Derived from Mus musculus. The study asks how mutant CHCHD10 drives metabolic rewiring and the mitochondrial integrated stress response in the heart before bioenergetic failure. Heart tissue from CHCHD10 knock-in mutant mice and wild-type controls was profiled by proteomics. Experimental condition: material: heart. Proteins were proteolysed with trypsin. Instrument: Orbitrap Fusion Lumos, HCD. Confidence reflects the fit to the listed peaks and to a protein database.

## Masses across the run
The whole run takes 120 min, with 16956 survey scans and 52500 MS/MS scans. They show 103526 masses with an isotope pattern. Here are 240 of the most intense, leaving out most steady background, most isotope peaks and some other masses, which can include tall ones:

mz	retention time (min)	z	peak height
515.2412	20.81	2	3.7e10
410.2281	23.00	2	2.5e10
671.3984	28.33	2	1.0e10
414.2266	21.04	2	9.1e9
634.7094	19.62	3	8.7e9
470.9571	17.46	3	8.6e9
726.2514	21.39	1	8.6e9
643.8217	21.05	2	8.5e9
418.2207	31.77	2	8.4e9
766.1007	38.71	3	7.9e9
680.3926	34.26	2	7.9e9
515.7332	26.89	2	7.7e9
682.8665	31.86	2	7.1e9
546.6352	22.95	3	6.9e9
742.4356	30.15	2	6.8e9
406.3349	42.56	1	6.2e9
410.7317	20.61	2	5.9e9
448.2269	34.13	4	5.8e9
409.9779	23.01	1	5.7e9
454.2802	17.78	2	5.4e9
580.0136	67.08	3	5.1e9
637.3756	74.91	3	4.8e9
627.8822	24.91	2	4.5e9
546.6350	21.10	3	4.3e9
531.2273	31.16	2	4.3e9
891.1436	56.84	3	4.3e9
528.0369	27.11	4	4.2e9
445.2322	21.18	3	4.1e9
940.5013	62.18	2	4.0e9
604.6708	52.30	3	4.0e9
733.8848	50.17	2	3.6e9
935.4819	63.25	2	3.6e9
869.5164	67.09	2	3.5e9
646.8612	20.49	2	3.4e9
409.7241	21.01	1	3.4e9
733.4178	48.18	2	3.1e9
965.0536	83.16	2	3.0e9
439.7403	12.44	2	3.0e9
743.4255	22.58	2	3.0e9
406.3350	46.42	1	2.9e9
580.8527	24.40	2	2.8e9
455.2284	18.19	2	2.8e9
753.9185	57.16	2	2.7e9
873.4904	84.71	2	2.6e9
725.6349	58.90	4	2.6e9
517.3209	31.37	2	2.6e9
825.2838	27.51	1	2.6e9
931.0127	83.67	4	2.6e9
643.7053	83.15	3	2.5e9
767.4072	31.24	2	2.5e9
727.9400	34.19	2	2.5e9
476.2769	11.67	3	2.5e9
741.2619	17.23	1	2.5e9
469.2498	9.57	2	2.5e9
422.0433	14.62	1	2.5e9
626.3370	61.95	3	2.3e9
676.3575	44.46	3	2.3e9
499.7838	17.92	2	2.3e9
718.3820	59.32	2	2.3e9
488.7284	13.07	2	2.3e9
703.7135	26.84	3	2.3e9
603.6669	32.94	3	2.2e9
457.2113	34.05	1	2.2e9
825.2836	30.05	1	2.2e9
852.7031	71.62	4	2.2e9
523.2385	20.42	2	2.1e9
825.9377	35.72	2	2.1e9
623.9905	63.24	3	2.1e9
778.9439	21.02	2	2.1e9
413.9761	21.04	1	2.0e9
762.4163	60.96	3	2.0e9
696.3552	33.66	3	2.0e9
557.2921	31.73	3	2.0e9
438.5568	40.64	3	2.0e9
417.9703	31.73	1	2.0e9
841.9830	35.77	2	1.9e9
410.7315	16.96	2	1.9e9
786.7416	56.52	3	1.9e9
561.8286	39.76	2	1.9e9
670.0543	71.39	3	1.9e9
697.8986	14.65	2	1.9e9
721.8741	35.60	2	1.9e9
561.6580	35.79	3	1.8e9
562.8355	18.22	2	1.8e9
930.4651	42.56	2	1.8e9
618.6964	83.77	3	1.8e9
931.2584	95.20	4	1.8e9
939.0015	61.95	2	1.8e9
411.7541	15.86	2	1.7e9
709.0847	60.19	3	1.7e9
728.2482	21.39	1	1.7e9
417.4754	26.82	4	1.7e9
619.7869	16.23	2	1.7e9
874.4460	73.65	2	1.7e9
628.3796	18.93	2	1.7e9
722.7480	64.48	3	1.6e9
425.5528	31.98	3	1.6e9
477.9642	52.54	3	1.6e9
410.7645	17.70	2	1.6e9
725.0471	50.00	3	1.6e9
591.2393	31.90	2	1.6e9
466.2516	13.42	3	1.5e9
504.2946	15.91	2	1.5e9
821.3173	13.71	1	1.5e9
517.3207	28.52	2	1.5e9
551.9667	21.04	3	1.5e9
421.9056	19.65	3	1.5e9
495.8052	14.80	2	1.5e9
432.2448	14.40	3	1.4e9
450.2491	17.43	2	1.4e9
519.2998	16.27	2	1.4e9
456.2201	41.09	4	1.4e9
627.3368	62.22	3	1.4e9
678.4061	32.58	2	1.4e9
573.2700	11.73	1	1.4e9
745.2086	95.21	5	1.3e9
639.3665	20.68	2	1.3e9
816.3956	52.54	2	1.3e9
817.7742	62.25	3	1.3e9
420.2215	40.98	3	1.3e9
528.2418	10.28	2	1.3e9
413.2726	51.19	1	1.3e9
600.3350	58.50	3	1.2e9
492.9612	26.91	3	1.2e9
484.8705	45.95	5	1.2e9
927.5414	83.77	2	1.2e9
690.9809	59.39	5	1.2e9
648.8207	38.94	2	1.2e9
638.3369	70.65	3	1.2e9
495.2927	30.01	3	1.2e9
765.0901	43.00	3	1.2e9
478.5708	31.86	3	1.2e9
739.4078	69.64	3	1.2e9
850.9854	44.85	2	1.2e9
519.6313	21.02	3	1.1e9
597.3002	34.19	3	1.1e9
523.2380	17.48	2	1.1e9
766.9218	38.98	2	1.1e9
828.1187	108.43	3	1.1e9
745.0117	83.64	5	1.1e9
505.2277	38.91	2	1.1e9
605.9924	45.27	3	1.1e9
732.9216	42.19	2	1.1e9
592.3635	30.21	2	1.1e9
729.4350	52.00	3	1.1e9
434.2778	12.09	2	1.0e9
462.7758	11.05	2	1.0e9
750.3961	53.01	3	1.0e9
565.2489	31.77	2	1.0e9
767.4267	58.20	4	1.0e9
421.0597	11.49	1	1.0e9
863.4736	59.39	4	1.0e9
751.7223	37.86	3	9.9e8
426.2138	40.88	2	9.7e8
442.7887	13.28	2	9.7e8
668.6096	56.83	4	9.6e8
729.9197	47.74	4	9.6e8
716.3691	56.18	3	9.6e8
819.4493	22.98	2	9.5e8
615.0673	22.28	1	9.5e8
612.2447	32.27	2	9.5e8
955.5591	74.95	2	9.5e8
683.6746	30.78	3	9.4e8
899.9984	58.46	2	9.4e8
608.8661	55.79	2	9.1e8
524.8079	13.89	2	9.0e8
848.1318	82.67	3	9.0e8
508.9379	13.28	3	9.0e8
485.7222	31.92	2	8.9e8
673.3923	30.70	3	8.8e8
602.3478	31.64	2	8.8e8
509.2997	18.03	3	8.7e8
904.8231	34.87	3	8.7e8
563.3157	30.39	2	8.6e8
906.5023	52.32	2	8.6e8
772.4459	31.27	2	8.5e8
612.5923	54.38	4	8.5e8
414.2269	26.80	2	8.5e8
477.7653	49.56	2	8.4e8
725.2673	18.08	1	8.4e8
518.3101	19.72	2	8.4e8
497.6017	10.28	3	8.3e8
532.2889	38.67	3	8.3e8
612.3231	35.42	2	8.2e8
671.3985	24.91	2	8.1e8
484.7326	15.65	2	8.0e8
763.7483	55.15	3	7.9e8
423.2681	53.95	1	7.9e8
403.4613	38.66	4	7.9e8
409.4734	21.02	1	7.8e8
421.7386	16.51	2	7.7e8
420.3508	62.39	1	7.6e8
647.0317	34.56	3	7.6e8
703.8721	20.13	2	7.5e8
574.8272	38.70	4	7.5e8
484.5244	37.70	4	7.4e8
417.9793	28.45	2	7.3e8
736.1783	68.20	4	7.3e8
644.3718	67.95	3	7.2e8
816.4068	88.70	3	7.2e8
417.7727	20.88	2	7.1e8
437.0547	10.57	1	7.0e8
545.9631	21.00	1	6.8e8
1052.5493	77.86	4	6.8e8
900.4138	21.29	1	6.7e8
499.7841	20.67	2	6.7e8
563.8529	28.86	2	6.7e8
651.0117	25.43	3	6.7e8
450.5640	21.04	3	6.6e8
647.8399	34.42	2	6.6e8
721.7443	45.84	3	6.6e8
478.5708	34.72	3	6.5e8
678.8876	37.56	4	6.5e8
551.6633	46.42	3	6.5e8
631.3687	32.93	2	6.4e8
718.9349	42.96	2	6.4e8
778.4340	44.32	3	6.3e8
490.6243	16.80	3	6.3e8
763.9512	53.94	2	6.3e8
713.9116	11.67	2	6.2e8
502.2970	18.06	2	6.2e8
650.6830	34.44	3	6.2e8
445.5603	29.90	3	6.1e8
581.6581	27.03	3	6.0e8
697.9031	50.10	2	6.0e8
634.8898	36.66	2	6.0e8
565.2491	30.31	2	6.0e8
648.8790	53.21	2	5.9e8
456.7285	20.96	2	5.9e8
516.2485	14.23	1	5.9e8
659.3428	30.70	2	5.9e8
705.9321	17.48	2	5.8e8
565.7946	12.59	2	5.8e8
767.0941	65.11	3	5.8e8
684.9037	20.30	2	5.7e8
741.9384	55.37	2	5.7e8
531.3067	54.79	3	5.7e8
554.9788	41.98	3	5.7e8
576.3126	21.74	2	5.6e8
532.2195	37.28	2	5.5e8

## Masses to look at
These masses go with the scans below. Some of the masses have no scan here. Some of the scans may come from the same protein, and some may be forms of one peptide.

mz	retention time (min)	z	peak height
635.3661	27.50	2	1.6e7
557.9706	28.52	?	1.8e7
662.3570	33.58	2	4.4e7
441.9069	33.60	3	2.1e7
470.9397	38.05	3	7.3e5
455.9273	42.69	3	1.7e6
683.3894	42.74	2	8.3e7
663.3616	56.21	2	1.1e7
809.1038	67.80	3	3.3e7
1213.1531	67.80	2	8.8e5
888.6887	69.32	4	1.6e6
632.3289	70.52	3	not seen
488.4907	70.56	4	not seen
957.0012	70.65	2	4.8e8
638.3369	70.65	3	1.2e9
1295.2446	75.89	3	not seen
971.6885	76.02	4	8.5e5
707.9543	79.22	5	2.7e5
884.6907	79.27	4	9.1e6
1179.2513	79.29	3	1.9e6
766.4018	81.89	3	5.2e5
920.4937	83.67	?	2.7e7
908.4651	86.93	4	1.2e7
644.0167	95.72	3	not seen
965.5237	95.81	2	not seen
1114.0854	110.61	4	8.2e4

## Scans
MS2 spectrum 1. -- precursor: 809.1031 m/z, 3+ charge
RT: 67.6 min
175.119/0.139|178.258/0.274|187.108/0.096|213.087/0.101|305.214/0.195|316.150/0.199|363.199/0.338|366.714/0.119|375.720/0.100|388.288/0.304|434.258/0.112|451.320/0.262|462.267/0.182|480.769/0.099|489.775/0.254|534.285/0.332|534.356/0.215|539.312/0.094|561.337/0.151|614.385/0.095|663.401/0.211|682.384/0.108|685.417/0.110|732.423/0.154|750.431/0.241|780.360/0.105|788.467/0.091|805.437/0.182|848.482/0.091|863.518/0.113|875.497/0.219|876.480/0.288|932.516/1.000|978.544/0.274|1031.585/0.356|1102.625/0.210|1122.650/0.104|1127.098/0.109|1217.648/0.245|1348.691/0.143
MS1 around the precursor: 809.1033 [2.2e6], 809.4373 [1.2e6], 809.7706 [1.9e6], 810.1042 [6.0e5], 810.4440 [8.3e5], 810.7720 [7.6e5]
Annotation:
175.119  y1 +R
363.199  y3 +ST
462.267  y4 +V
561.337  y5 +V
788.467  y7 +NI
875.497  y8 +S
932.516  y9 +G
1031.585  y10 +V
1102.625  y11 +A
1217.648  y12 +D
1348.691  y13 +M
534.356  b2 +K(+304.21)T
663.401  b3 +E
750.431  b4 +S
375.720  b4^2
863.518  b5 +I
978.544  b6 +D
489.775  b6^2
539.312  b7^2 +V
732.423  b4-H2O
366.714  b4-H2O^2
480.769  b6-H2O^2
187.108  VS internal
316.150  SID internal
305.214  whole tag
Matches:
* K(+304.21)TESIDVMDAVGSNIVVSTR, 95%
From: NADH-ubiquinone oxidoreductase 75 kDa subunit, mitochondrial (Ndufs1, Q91VD9)

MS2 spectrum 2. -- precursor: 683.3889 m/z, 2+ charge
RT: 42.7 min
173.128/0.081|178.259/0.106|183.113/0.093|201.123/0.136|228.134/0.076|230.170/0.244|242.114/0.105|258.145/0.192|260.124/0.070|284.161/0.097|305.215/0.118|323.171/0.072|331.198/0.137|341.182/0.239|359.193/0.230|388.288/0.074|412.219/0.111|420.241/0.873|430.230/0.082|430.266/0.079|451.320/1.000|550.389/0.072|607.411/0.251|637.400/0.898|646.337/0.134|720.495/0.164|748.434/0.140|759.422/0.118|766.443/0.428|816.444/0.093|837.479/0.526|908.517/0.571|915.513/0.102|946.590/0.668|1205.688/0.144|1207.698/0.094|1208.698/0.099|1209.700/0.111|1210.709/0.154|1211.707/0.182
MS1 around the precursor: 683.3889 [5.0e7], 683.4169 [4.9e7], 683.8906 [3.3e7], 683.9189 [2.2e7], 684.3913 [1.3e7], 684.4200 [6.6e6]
Annotation:
451.320  y1 +K(+304.21)
637.400  y2 +W
766.443  y3 +E
837.479  y4 +A
908.517  y5 +A
201.123  b2 +VT
359.193  b4 +TG
748.434  y3-H2O
183.113  b2-H2O
284.161  b3-H2O
341.182  b4-H2O
173.128  a2
331.198  a4
228.134  GVA internal
242.114  TTG-H2O internal
258.145  TGV internal
260.124  TTG internal
305.215  whole tag
Matches:
* VTTGVAAEWK(+304.21), 99%
From: NADH-ubiquinone oxidoreductase 75 kDa subunit, mitochondrial (Ndufs1, Q91VD9)

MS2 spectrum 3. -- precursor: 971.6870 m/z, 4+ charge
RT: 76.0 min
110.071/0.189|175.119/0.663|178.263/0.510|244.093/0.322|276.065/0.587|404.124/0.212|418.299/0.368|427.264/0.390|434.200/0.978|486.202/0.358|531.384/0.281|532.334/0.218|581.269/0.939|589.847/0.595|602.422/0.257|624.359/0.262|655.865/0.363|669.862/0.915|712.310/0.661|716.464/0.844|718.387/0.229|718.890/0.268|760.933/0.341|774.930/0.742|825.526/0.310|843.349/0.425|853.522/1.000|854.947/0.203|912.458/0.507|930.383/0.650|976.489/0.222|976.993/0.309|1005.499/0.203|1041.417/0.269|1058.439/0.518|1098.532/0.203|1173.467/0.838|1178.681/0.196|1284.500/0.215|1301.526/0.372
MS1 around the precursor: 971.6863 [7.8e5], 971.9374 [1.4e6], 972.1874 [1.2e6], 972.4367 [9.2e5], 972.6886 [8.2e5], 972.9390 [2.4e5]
Annotation:
175.119  y1 +R
434.200  y4 +GSD
581.269  y5 +F
712.310  y6 +M
843.349  y7 +M
930.383  y8 +S
1058.439  y9 +Q
1173.467  y10 +D
1301.526  y11 +Q
418.299  b1 +(+304.21)-L
531.384  b2 +L
602.422  b3 +A
716.464  b4 +N
853.522  b5 +H
427.264  b5^2
532.334  b7^2 +PL
1178.681  b8 +D
589.847  b8^2
669.862  b9^2 +C(+57.02)
718.387  b10^2 +P
774.930  b11^2 +I
854.947  b12^2 +C(+57.02)
912.458  b13^2 +D
976.489  b14^2 +Q
1041.417  y9-NH3
1284.500  y11-NH3
825.526  a5
244.093  DQ internal
276.065  DC(+57.02) internal
404.124  C(+57.02)DQ internal
486.202  PLDC(+57.02) internal
110.071  immonium H
718.890  b10^2 isotope
976.993  b14^2 isotope
Matches:
* (+304.21)-LLANHPLDC(+57.02)PIC(+57.02)DQGGEC(+57.02)DLQDQSMMFGSDR, 99%
From: NADH-ubiquinone oxidoreductase 75 kDa subunit, mitochondrial (Ndufs1, Q91VD9)

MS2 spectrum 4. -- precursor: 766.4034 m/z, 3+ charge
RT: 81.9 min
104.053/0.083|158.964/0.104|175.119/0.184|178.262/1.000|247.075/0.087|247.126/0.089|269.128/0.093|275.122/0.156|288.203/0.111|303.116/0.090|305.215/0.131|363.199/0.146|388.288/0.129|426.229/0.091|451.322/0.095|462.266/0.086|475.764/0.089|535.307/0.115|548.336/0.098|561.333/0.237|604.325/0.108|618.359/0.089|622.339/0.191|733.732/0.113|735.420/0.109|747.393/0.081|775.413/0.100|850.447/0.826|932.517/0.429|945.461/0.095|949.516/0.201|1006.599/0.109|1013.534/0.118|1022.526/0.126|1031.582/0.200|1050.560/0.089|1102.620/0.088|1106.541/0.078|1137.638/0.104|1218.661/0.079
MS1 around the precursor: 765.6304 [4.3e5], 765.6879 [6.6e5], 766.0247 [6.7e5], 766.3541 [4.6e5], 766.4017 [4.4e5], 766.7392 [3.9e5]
Compared with scan 1, this peptide measures about 128.10 Da lighter. Recurring here: that scan's y1, y3, y4, y5, y9, y10 and y11. Shifted by that mass: scan 1's b3 to 535.307 (b2 here), b4 to 622.339 (b3 here), b5 to 735.420 (b4 here), b6 to 850.447 (b5 here).
Annotation:
175.119  y1 +R
363.199  y3 +ST
462.266  y4 +V
561.333  y5 +V
932.517  y9
1031.582  y10 +V
1102.620  y11 +A
535.307  b2 +(+304.21)-TE
622.339  b3 +S
735.420  b4 +I
850.447  b5 +D
949.516  b6 +V
604.325  b3-H2O
247.075  MD internal
104.053  immonium M
305.215  whole tag
Matches:
* (+304.21)-TESIDVMDAVGSNIVVSTR, 99%
From: NADH-ubiquinone oxidoreductase 75 kDa subunit, mitochondrial (Ndufs1, Q91VD9)

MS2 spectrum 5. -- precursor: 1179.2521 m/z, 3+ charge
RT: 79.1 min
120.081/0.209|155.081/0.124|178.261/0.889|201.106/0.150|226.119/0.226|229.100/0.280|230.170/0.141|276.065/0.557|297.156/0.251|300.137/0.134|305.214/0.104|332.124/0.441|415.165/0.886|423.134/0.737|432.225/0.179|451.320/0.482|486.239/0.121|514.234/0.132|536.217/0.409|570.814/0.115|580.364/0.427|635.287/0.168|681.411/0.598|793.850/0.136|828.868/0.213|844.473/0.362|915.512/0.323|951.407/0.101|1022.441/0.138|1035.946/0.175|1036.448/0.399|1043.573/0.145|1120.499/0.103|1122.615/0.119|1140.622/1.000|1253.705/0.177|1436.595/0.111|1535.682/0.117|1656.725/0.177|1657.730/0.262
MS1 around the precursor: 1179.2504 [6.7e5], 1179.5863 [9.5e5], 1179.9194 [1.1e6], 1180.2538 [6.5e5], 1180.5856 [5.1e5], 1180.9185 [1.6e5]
Annotation:
451.320  y1 +K(+304.21)
580.364  y2 +E
681.411  y3 +T
844.473  y4 +Y
915.512  y5 +A
1043.573  y7 +GA
1140.622  y8 +P
570.814  y8^2
1253.705  y9 +L
276.065  b2 +DC(+57.02)
423.134  b3 +F
536.217  b4 +I
635.287  b5 +V
1120.499  b9
1656.725  b15
828.868  b15^2
1035.946  b19^2
1122.615  y8-H2O
155.081  PG internal
201.106  PM-CO internal
226.119  GAP internal
229.100  PM internal
297.156  PGAA internal
300.137  APM internal
415.165  PMAD internal
514.234  PMADV internal
120.081  immonium F
305.214  whole tag
1036.448  b19^2 isotope
1657.730  b15 isotope
Matches:
* DC(+57.02)FIVYQGHHGDVGAPMADVILPGAAYTEK(+304.21), 99%
From: NADH-ubiquinone oxidoreductase 75 kDa subunit, mitochondrial (Ndufs1, Q91VD9)

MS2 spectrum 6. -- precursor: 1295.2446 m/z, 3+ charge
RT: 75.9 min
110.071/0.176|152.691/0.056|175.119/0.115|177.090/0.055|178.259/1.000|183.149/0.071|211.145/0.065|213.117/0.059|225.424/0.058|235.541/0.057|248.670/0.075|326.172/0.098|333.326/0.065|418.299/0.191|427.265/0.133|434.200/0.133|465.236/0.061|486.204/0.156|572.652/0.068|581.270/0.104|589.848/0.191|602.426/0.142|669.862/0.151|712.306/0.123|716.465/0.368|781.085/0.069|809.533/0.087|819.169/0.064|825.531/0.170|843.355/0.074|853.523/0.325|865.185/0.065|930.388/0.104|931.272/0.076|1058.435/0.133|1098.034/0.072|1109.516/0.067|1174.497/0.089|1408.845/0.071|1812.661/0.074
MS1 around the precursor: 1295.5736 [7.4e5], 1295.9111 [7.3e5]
Same neutral mass as scan 3, at another charge and at about the same time. Recurring here: scan 3's b9^2, y1, y4, y5, y6, y7, y8 and y9.
Annotation:
175.119  y1 +R
434.200  y4 +GSD
581.270  y5 +F
712.306  y6 +M
843.355  y7 +M
930.388  y8 +S
1058.435  y9 +Q
418.299  b1 +(+304.21)-L
602.426  b3 +LA
716.465  b4 +N
853.523  b5 +H
427.265  b5^2
589.848  b8^2 +PLD
669.862  b9^2 +C(+57.02)
1098.034  b17^2
825.531  a5
183.149  PL-CO internal
211.145  PL internal
326.172  PLD internal
486.204  PLDC(+57.02) internal
110.071  immonium H
Matches:
* (+304.21)-LLANHPLDC(+57.02)PIC(+57.02)DQGGEC(+57.02)DLQDQSMMFGSDR, 90%
From: NADH-ubiquinone oxidoreductase 75 kDa subunit, mitochondrial (Ndufs1, Q91VD9)

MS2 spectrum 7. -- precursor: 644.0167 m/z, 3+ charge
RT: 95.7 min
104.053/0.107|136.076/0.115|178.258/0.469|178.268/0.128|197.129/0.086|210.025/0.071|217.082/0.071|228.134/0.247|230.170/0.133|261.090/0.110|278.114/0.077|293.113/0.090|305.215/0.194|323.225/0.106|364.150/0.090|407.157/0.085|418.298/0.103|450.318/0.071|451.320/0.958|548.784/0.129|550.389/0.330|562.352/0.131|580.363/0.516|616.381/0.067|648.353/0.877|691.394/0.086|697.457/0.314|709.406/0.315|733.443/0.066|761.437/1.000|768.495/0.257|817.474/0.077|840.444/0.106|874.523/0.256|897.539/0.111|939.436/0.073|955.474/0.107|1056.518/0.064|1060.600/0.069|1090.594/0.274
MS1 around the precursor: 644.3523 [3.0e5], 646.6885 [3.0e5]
Annotation:
451.320  y1 +K(+304.21)
580.363  y2 +E
709.406  y3 +E
840.444  y4 +M
955.474  y5 +D
1056.518  y6 +T
418.298  b1 +(+304.21)-L
648.353  b3 +DD
761.437  b4 +I
874.523  b5 +L
1090.594  b7 +TD
562.352  y2-H2O
691.394  y3-H2O
733.443  a4
217.082  TD internal
261.090  ME internal
104.053  immonium M
305.215  whole tag
Matches:
* (+304.21)-LDDILTDMEEK(+304.21), 99%
From: 5-phosphohydroxy-L-lysine phospho-lyase (Phykpl, Q8R1K4)

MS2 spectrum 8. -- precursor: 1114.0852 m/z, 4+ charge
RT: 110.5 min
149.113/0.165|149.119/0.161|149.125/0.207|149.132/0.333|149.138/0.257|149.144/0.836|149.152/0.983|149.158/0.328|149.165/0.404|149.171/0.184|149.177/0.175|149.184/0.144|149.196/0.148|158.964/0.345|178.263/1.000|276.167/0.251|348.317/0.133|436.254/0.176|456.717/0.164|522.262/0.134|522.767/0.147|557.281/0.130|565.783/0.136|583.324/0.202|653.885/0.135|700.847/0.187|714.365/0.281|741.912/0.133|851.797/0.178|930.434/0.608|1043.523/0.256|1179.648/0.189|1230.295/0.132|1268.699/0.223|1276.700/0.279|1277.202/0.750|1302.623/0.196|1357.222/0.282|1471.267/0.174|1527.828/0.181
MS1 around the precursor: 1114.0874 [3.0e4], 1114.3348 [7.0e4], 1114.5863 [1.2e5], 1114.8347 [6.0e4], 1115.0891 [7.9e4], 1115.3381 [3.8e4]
Annotation:
276.167  y2 +TR
1276.700  y20^2
436.254  b1 +(+304.21)-M
583.324  b2 +F
714.365  b3 +M
930.434  b5 +SE
1043.523  b6 +L
1471.267  b22-H2O^2
1277.202  y20^2 isotope
Matches:
* (+304.21)-MFMSELSGNVIDIC(+57.02)PVGALTSK(+304.21)PYAFTARPWETR, 60%
From: NADH-ubiquinone oxidoreductase 75 kDa subunit, mitochondrial (Ndufs1, Q91VD9), if the peptide is right

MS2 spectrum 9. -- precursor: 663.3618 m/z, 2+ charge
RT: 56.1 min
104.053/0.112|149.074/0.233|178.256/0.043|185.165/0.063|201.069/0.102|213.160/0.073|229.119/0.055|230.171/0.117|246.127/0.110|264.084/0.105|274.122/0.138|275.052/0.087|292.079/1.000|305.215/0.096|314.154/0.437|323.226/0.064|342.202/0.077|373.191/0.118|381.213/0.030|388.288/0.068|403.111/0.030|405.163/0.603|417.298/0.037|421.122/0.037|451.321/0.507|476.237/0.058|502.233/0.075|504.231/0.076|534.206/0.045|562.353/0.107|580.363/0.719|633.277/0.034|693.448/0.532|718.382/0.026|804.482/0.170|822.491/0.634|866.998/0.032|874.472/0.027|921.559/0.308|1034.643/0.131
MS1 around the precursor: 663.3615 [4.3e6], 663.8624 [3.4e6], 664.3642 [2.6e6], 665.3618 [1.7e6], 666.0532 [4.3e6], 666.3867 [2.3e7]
Annotation:
451.321  y1 +K(+304.21)
580.363  y2 +E
693.448  y3 +I
822.491  y4 +E
921.559  y5 +V
1034.643  y6 +L
292.079  b2 +MC(+57.02)
405.163  b3 +L
504.231  b4 +V
633.277  b5 +E
562.353  y2-H2O
804.482  y4-H2O
264.084  a2
476.237  a4
185.165  LV-CO internal
213.160  LV internal
229.119  VE internal
246.127  C(+57.02)L-CO internal
274.122  C(+57.02)L internal
342.202  LVE internal
373.191  C(+57.02)LV internal
502.233  C(+57.02)LVE internal
104.053  immonium M
305.215  whole tag
Matches:
* MC(+57.02)LVEIEK(+304.21), 99%
From: NADH-ubiquinone oxidoreductase 75 kDa subunit, mitochondrial (Ndufs1, Q91VD9)

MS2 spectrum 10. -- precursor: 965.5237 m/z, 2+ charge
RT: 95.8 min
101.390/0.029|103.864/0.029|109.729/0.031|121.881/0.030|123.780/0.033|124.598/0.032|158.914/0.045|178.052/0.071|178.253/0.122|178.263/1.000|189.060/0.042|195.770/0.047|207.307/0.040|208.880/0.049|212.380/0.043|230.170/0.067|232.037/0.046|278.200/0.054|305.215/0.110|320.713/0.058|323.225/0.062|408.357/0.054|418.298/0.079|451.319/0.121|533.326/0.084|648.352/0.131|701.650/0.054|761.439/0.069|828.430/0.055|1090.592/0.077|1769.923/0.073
The same neutral mass as scan 7, in a different charge state and at about the same time. Recurring here: scan 7's b1, b3, b4, b7 and y1.
Annotation:
451.319  y1 +K(+304.21)
418.298  b1 +(+304.21)-L
533.326  b2 +D
648.352  b3 +D
761.439  b4 +I
1090.592  b7 +LTD
305.215  whole tag
Matches:
* (+304.21)-LDDILTDMEEK(+304.21), 99%
From: 5-phosphohydroxy-L-lysine phospho-lyase (Phykpl, Q8R1K4)

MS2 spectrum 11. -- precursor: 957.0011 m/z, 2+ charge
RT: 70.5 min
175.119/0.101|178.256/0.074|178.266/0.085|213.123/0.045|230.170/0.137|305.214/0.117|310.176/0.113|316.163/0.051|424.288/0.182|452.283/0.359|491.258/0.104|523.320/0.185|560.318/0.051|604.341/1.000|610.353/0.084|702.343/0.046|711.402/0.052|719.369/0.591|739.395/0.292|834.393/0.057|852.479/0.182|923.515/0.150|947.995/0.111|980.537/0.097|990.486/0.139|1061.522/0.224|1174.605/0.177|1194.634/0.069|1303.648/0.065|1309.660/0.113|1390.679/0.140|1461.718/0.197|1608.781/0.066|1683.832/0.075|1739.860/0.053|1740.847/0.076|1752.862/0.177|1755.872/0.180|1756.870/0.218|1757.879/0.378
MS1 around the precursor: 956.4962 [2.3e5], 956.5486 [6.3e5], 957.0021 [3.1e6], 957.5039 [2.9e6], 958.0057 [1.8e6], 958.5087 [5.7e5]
Annotation:
175.119  y1 +R
491.258  y5
604.341  y6 +L
719.369  y7 +D
834.393  y8 +D
990.486  y10 +GV
1061.522  y11 +A
1174.605  y12 +I
1303.648  y13 +E
1390.679  y14 +S
1461.718  y15 +A
452.283  b1 +(+304.21)-F
523.320  b2 +A
610.353  b3 +S
739.395  b4 +E
852.479  b5 +I
923.515  b6 +A
980.537  b7 +G
1194.634  b9 +VD
1309.660  b10 +D
316.163  y3-NH3
702.343  y7-NH3
424.288  a1
711.402  a4
947.995  parent-H2O^2
305.214  whole tag
Matches:
* (+304.21)-FASEIAGVDDLGTTGR, 99%
From: NADH-ubiquinone oxidoreductase 75 kDa subunit, mitochondrial (Ndufs1, Q91VD9)

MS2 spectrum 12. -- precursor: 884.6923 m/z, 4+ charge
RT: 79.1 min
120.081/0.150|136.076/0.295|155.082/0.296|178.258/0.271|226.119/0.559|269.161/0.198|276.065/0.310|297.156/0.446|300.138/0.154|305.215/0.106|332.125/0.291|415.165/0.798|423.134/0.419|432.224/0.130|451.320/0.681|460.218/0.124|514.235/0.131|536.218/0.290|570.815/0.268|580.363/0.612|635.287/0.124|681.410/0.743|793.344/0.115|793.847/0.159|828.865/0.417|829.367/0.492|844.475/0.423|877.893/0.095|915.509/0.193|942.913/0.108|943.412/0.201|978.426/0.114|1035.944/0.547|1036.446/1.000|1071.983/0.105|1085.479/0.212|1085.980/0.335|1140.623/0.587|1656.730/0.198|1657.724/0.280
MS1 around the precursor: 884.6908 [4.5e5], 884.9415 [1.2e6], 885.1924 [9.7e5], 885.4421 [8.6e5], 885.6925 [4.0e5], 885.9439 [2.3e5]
Same neutral mass as scan 5, at another charge and at about the same time. Shared peaks include scan 5's b19^2, y1, y2, y3, y4, y5, y8 and y8^2.
Annotation:
451.320  y1 +K(+304.21)
580.363  y2 +E
681.410  y3 +T
844.475  y4 +Y
915.509  y5 +A
1140.623  y8 +PGA
570.815  y8^2
276.065  b2 +DC(+57.02)
423.134  b3 +F
536.218  b4 +I
635.287  b5 +V
793.344  b14^2
1656.730  b15 +A
828.865  b15^2
942.913  b17^2 +PM
978.426  b18^2 +A
1035.944  b19^2 +D
1085.479  b20^2 +V
155.082  PG internal
226.119  GAP internal
297.156  PGAA internal
300.138  APM internal
415.165  PMAD internal
460.218  PGAAY internal
514.235  PMADV internal
120.081  immonium F
136.076  immonium Y
305.215  whole tag
793.847  b14^2 isotope
829.367  b15^2 isotope
943.412  b17^2 isotope
1036.446  b19^2 isotope
1085.980  b20^2 isotope
1657.724  b15 isotope
Matches:
* DC(+57.02)FIVYQGHHGDVGAPMADVILPGAAYTEK(+304.21), 99%
From: NADH-ubiquinone oxidoreductase 75 kDa subunit, mitochondrial (Ndufs1, Q91VD9)

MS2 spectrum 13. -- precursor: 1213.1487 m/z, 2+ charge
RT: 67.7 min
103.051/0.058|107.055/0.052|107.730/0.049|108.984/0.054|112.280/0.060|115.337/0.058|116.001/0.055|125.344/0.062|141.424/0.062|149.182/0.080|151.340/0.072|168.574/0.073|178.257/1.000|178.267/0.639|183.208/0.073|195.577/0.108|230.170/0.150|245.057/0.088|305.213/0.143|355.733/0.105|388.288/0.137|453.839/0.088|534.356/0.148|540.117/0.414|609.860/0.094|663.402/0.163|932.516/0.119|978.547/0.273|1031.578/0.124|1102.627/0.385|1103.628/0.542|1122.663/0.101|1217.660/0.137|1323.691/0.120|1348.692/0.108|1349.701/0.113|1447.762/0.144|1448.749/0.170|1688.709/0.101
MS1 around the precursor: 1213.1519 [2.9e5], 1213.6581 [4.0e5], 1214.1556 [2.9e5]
Same neutral mass as scan 1, in a different charge state and at about the same time. Shared peaks include that scan's b2, b3, b6, y9, y10, y11, y12 and y13.
Annotation:
932.516  y9
1031.578  y10 +V
1102.627  y11 +A
1217.660  y12 +D
1348.692  y13 +M
1447.762  y14 +V
534.356  b2 +K(+304.21)T
663.402  b3 +E
978.547  b6 +SID
1323.691  b9 +VMD
305.213  whole tag
1349.701  y13 isotope
Matches:
* K(+304.21)TESIDVMDAVGSNIVVSTR, 65%
* (+304.21)-KTESIDVMDAVGSNIVVSTR, 25%
From: NADH-ubiquinone oxidoreductase 75 kDa subunit, mitochondrial (Ndufs1, Q91VD9)

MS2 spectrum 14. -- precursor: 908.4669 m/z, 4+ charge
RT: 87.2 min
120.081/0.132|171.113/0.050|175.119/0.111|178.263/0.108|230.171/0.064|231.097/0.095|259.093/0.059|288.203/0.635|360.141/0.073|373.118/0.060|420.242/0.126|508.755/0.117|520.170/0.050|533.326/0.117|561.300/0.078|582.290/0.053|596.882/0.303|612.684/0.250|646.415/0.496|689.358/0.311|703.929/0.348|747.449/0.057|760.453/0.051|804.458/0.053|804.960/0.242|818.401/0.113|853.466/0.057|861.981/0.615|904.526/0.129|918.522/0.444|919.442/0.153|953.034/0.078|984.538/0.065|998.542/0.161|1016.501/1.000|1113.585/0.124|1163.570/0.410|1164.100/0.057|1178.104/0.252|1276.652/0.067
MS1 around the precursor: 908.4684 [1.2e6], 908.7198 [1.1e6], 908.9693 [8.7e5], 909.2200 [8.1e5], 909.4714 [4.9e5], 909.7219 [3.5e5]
Annotation:
175.119  y1 +R
288.203  y2 +L
561.300  y5 +GTD
689.358  y7 +GA
818.401  y8 +E
919.442  y9 +T
1016.501  y10 +P
508.755  y10^2
1163.570  y11 +F
582.290  y11^2
1276.652  y12 +I
420.242  b1 +(+304.21)-D
533.326  b2 +L
646.415  b3 +L
760.453  b4 +N
596.882  b5^2 +K(+304.21)
703.929  b7^2 +VD
747.449  b8^2 +S
804.960  b9^2 +D
861.981  b10^2 +N
918.522  b11^2 +L
998.542  b12^2 +C(+57.02)
1113.585  b14^2 +TE
1178.104  b15^2 +E
853.466  b10-NH3^2
231.097  TE internal
259.093  EE internal
360.141  TEE internal
520.170  C(+57.02)TEE internal
120.081  immonium F
Matches:
* (+304.21)-DLLNK(+304.21)VDSDNLC(+57.02)TEEIFPTEGAGTDLR, 99%
From: NADH-ubiquinone oxidoreductase 75 kDa subunit, mitochondrial (Ndufs1, Q91VD9)

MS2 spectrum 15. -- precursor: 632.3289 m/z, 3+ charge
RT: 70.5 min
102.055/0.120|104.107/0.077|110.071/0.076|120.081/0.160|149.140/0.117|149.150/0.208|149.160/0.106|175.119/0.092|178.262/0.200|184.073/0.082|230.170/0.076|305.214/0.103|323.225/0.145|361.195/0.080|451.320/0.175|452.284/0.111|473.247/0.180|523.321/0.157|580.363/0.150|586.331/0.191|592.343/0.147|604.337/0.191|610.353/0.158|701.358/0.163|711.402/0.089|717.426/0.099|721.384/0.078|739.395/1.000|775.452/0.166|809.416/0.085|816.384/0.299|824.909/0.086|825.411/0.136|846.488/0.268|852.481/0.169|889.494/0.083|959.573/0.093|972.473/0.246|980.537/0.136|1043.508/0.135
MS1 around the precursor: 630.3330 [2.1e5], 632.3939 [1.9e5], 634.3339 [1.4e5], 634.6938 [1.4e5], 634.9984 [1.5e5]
Annotation:
175.119  y1 +R
473.247  y5
586.331  y6 +L
701.358  y7 +D
816.384  y8 +D
972.473  y10 +GV
1043.508  y11 +A
452.284  b1 +(+304.21)-F
523.321  b2 +A
610.353  b3 +S
739.395  b4 +E
852.481  b5 +I
980.537  b7 +AG
592.343  b3-H2O
721.384  b4-H2O
711.402  a4
102.055  immonium E
120.081  immonium F
305.214  whole tag
Matches:
* (+304.21)-FASEIAGVDDLGT(-18.01)TGR, 45%
* (+304.21)-FASEIAGVDDLGTT(-18.01)GR, 40%
From: NADH-ubiquinone oxidoreductase 75 kDa subunit, mitochondrial (Ndufs1, Q91VD9)

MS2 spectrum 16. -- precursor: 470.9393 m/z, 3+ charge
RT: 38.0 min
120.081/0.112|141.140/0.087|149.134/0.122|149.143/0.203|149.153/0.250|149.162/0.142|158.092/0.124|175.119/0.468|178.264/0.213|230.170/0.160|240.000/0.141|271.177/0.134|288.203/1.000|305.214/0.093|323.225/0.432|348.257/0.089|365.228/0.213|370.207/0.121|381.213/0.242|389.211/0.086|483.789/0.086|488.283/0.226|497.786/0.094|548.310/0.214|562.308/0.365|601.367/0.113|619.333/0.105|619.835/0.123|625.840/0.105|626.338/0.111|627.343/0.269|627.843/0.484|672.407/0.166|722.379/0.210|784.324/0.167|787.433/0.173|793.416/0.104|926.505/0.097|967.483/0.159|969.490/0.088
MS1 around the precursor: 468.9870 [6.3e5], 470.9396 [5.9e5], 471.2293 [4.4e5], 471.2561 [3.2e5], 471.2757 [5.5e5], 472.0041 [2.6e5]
Annotation:
175.119  y1 +R
288.203  y2 +I
488.283  y4 +AE
601.367  y5 +I
672.407  y6 +A
787.433  y7 +D
370.207  b3^2 +(+304.21)-YRD
497.786  b6^2 +AIA
562.308  b7^2 +E
158.092  y1-NH3
271.177  y2-NH3
926.505  y8-NH3
722.379  b3-NH3
793.416  b4-NH3
305.214  whole tag
Matches:
* (+304.21)-YRDAIAEIR, 99%
From: Cohesin subunit SA-1 (Stag1, Q9D3E6) (or a close relative)

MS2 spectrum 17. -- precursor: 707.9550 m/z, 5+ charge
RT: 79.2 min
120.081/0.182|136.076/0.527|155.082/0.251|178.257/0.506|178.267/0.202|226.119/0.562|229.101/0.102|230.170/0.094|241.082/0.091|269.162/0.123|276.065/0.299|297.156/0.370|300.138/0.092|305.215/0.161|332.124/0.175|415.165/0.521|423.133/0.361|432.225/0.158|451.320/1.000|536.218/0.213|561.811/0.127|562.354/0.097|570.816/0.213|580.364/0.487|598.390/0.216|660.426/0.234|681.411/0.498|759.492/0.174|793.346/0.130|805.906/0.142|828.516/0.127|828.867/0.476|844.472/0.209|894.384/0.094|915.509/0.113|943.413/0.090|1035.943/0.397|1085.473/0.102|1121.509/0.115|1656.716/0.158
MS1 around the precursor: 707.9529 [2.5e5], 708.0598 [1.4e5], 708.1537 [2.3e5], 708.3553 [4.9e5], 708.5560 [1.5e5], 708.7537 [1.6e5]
The same neutral mass as scan 12, in a different charge state and at about the same time. The peaks in common include that scan's b19^2, b20^2, y1, y2, y3, y4, y5 and y8^2.
Annotation:
451.320  y1 +K(+304.21)
580.364  y2 +E
681.411  y3 +T
844.472  y4 +Y
915.509  y5 +A
570.816  y8^2 +PGA
276.065  b2 +DC(+57.02)
423.133  b3 +F
536.218  b4 +I
793.346  b14^2
1656.716  b15 +A
828.867  b15^2
1035.943  b19^2
1085.473  b20^2 +V
562.354  y2-H2O
561.811  y8-H2O^2
155.082  PG internal
226.119  GAP internal
229.101  PM internal
297.156  PGAA internal
300.138  APM internal
415.165  PMAD internal
120.081  immonium F
136.076  immonium Y
305.215  whole tag
Matches:
* DC(+57.02)FIVYQGHHGDVGAPMADVILPGAAYTEK(+304.21), 90%
From: NADH-ubiquinone oxidoreductase 75 kDa subunit, mitochondrial (Ndufs1, Q91VD9)

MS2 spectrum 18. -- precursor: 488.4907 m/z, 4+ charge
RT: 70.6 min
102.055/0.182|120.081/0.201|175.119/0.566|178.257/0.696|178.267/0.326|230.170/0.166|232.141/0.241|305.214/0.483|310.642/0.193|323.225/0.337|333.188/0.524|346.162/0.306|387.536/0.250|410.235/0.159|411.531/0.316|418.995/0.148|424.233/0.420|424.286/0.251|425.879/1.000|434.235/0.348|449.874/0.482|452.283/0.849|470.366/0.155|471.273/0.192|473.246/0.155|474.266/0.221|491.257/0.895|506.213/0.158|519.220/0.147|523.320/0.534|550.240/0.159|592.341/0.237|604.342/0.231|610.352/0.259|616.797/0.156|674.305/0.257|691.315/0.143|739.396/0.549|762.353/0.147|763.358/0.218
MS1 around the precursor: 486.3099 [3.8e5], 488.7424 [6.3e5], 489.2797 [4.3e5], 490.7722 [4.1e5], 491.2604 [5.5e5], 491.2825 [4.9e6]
Relative to scan 11, this peptide measures about 37.95 Da heavier. Shared peaks include scan 11's b1, b2, b3, b4, y1, y5 and y6.
Annotation:
175.119  y1 +R
232.141  y2 +G
333.188  y3 +T
434.235  y4 +T
491.257  y5 +G
604.342  y6 +L
550.240  y11^2
452.283  b1 +(+304.21)-F
523.320  b2 +A
610.352  b3 +S
739.396  b4 +E
473.246  y5-H2O
592.341  b3-H2O
424.286  a1
102.055  immonium E
120.081  immonium F
305.214  whole tag
Matches:
* (+304.21)-FASEIAGVDDLGTTGR + a calcium ion in place of two protons (+37.947 Da) (site open), 90%
From: NADH-ubiquinone oxidoreductase 75 kDa subunit, mitochondrial (Ndufs1, Q91VD9)

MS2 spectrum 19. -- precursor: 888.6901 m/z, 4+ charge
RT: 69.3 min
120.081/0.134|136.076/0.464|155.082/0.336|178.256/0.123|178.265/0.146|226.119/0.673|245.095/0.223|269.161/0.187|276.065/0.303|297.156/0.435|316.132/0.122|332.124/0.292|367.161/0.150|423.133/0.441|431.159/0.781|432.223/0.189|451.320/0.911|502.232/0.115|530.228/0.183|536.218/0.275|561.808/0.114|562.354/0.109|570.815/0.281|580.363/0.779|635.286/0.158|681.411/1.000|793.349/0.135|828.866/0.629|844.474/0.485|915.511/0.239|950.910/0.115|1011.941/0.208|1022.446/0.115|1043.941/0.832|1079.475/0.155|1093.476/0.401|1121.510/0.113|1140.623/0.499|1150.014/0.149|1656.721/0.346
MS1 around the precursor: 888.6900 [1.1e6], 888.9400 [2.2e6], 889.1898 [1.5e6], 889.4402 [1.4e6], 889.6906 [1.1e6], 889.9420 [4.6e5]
Against scan 12, the neutral mass is about 15.99 Da heavier. Shared peaks include scan 12's b15^2, y1, y2, y3, y4, y5, y8 and y8^2. Shifted by that mass, divided by the ion's charge: that scan's b17^2 to 950.910, b19^2 to 1043.941, b20^2 to 1093.476.
Annotation:
451.320  y1 +K(+304.21)
580.363  y2 +E
681.411  y3 +T
844.474  y4 +Y
915.511  y5 +A
1140.623  y8 +PGA
570.815  y8^2
276.065  b2 +DC(+57.02)
423.133  b3 +F
536.218  b4 +I
635.286  b5 +V
793.349  b14^2
1656.721  b15 +A
828.866  b15^2
950.910  b17^2 +PM(+15.99)
1043.941  b19^2 +AD
1093.476  b20^2 +V
1150.014  b21^2 +I
562.354  y2-H2O
561.808  y8-H2O^2
155.082  PG internal
226.119  GAP internal
245.095  PM(+15.99) internal
297.156  PGAA internal
316.132  APM(+15.99) internal
431.159  PM(+15.99)AD internal
530.228  PM(+15.99)ADV internal
120.081  immonium F
136.076  immonium Y
Matches:
* DC(+57.02)FIVYQGHHGDVGAPM(+15.99)ADVILPGAAYTEK(+304.21), 85%
* DC(+57.02)FIVYQGHHGDVGAP(+15.99)MADVILPGAAYTEK(+304.21), 15%
From: NADH-ubiquinone oxidoreductase 75 kDa subunit, mitochondrial (Ndufs1, Q91VD9)

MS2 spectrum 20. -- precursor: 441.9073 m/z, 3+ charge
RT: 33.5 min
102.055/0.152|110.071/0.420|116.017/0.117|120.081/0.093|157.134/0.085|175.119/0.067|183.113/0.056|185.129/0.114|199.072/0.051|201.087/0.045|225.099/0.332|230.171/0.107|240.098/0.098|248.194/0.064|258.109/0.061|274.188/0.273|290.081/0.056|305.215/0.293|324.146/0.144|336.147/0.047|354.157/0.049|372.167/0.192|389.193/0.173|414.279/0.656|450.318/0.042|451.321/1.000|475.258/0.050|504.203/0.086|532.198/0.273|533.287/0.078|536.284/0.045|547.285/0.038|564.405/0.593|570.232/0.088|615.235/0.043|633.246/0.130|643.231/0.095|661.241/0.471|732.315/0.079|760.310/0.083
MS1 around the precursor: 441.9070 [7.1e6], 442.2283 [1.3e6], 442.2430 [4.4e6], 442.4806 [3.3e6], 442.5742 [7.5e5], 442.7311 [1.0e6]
Annotation:
451.321  y1 +K(+304.21)
564.405  y2 +L
225.099  b2 +HS
372.167  b3 +F
532.198  b4 +C(+57.02)
661.241  b5 +E
760.310  b6 +V
354.157  b3-H2O
643.231  b5-H2O
504.203  a4
633.246  a5
732.315  a6
290.081  C(+57.02)E internal
102.055  immonium E
110.071  immonium H
120.081  immonium F
305.215  whole tag
Matches:
* HSFC(+57.02)EVLK(+304.21), 99%
From: NADH-ubiquinone oxidoreductase 75 kDa subunit, mitochondrial (Ndufs1, Q91VD9)

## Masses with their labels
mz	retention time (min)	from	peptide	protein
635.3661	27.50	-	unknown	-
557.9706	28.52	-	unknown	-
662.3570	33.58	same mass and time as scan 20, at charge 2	HSFC(+57.02)EVLK(+304.21)	Ndufs1
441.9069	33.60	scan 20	HSFC(+57.02)EVLK(+304.21)	Ndufs1
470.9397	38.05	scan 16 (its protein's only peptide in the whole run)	(+304.21)-YRDAIAEIR	Stag1 (or a close relative) (rests on one peptide)
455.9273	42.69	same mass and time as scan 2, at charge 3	VTTGVAAEWK(+304.21)	Ndufs1
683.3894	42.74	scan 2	VTTGVAAEWK(+304.21)	Ndufs1
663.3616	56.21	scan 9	MC(+57.02)LVEIEK(+304.21)	Ndufs1
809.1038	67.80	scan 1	K(+304.21)TESIDVMDAVGSNIVVSTR	Ndufs1
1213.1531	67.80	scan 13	K(+304.21)TESIDVMDAVGSNIVVSTR (site uncertain)	Ndufs1
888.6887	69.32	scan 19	DC(+57.02)FIVYQGHHGDVGAPM(+15.99)ADVILPGAAYTEK(+304.21) (site uncertain)	Ndufs1
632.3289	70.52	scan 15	(+304.21)-FASEIAGVDDLGT(-18.01)TGR (site uncertain)	Ndufs1
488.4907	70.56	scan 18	(+304.21)-FASEIAGVDDLGTTGR with a calcium ion in place of two protons (+37.947 Da); the site is not settled	Ndufs1
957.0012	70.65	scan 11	(+304.21)-FASEIAGVDDLGTTGR	Ndufs1
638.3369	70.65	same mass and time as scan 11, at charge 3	(+304.21)-FASEIAGVDDLGTTGR	Ndufs1
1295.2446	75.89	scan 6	(+304.21)-LLANHPLDC(+57.02)PIC(+57.02)DQGGEC(+57.02)DLQDQSMMFGSDR	Ndufs1
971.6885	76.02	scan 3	(+304.21)-LLANHPLDC(+57.02)PIC(+57.02)DQGGEC(+57.02)DLQDQSMMFGSDR	Ndufs1
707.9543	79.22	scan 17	DC(+57.02)FIVYQGHHGDVGAPMADVILPGAAYTEK(+304.21)	Ndufs1
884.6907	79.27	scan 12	DC(+57.02)FIVYQGHHGDVGAPMADVILPGAAYTEK(+304.21)	Ndufs1
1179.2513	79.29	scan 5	DC(+57.02)FIVYQGHHGDVGAPMADVILPGAAYTEK(+304.21)	Ndufs1
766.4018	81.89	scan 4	(+304.21)-TESIDVMDAVGSNIVVSTR	Ndufs1
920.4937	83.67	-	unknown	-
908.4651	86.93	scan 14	(+304.21)-DLLNK(+304.21)VDSDNLC(+57.02)TEEIFPTEGAGTDLR	Ndufs1
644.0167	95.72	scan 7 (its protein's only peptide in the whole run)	(+304.21)-LDDILTDMEEK(+304.21)	Phykpl (rests on one peptide)
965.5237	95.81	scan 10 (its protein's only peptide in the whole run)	(+304.21)-LDDILTDMEEK(+304.21)	Phykpl (rests on one peptide)
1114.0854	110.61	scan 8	(+304.21)-MFMSELSGNVIDIC(+57.02)PVGALTSK(+304.21)PYAFTARPWETR (uncertain)	Ndufs1, if the peptide is right

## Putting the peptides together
- Scans 1, 2, 3, 4, 5, 6, 9, 11, 12, 13, 14, 15, 17, 18, 19 and 20: 9 peptides of NADH-ubiquinone oxidoreductase 75 kDa subunit, mitochondrial (Ndufs1, Q91VD9). These scans cover residues 77-84, 120-150, 185-200, 247-266, 356-382, 460-467, 502-511 and 563-592 of its 727 residues. Scan 8 may belong here too.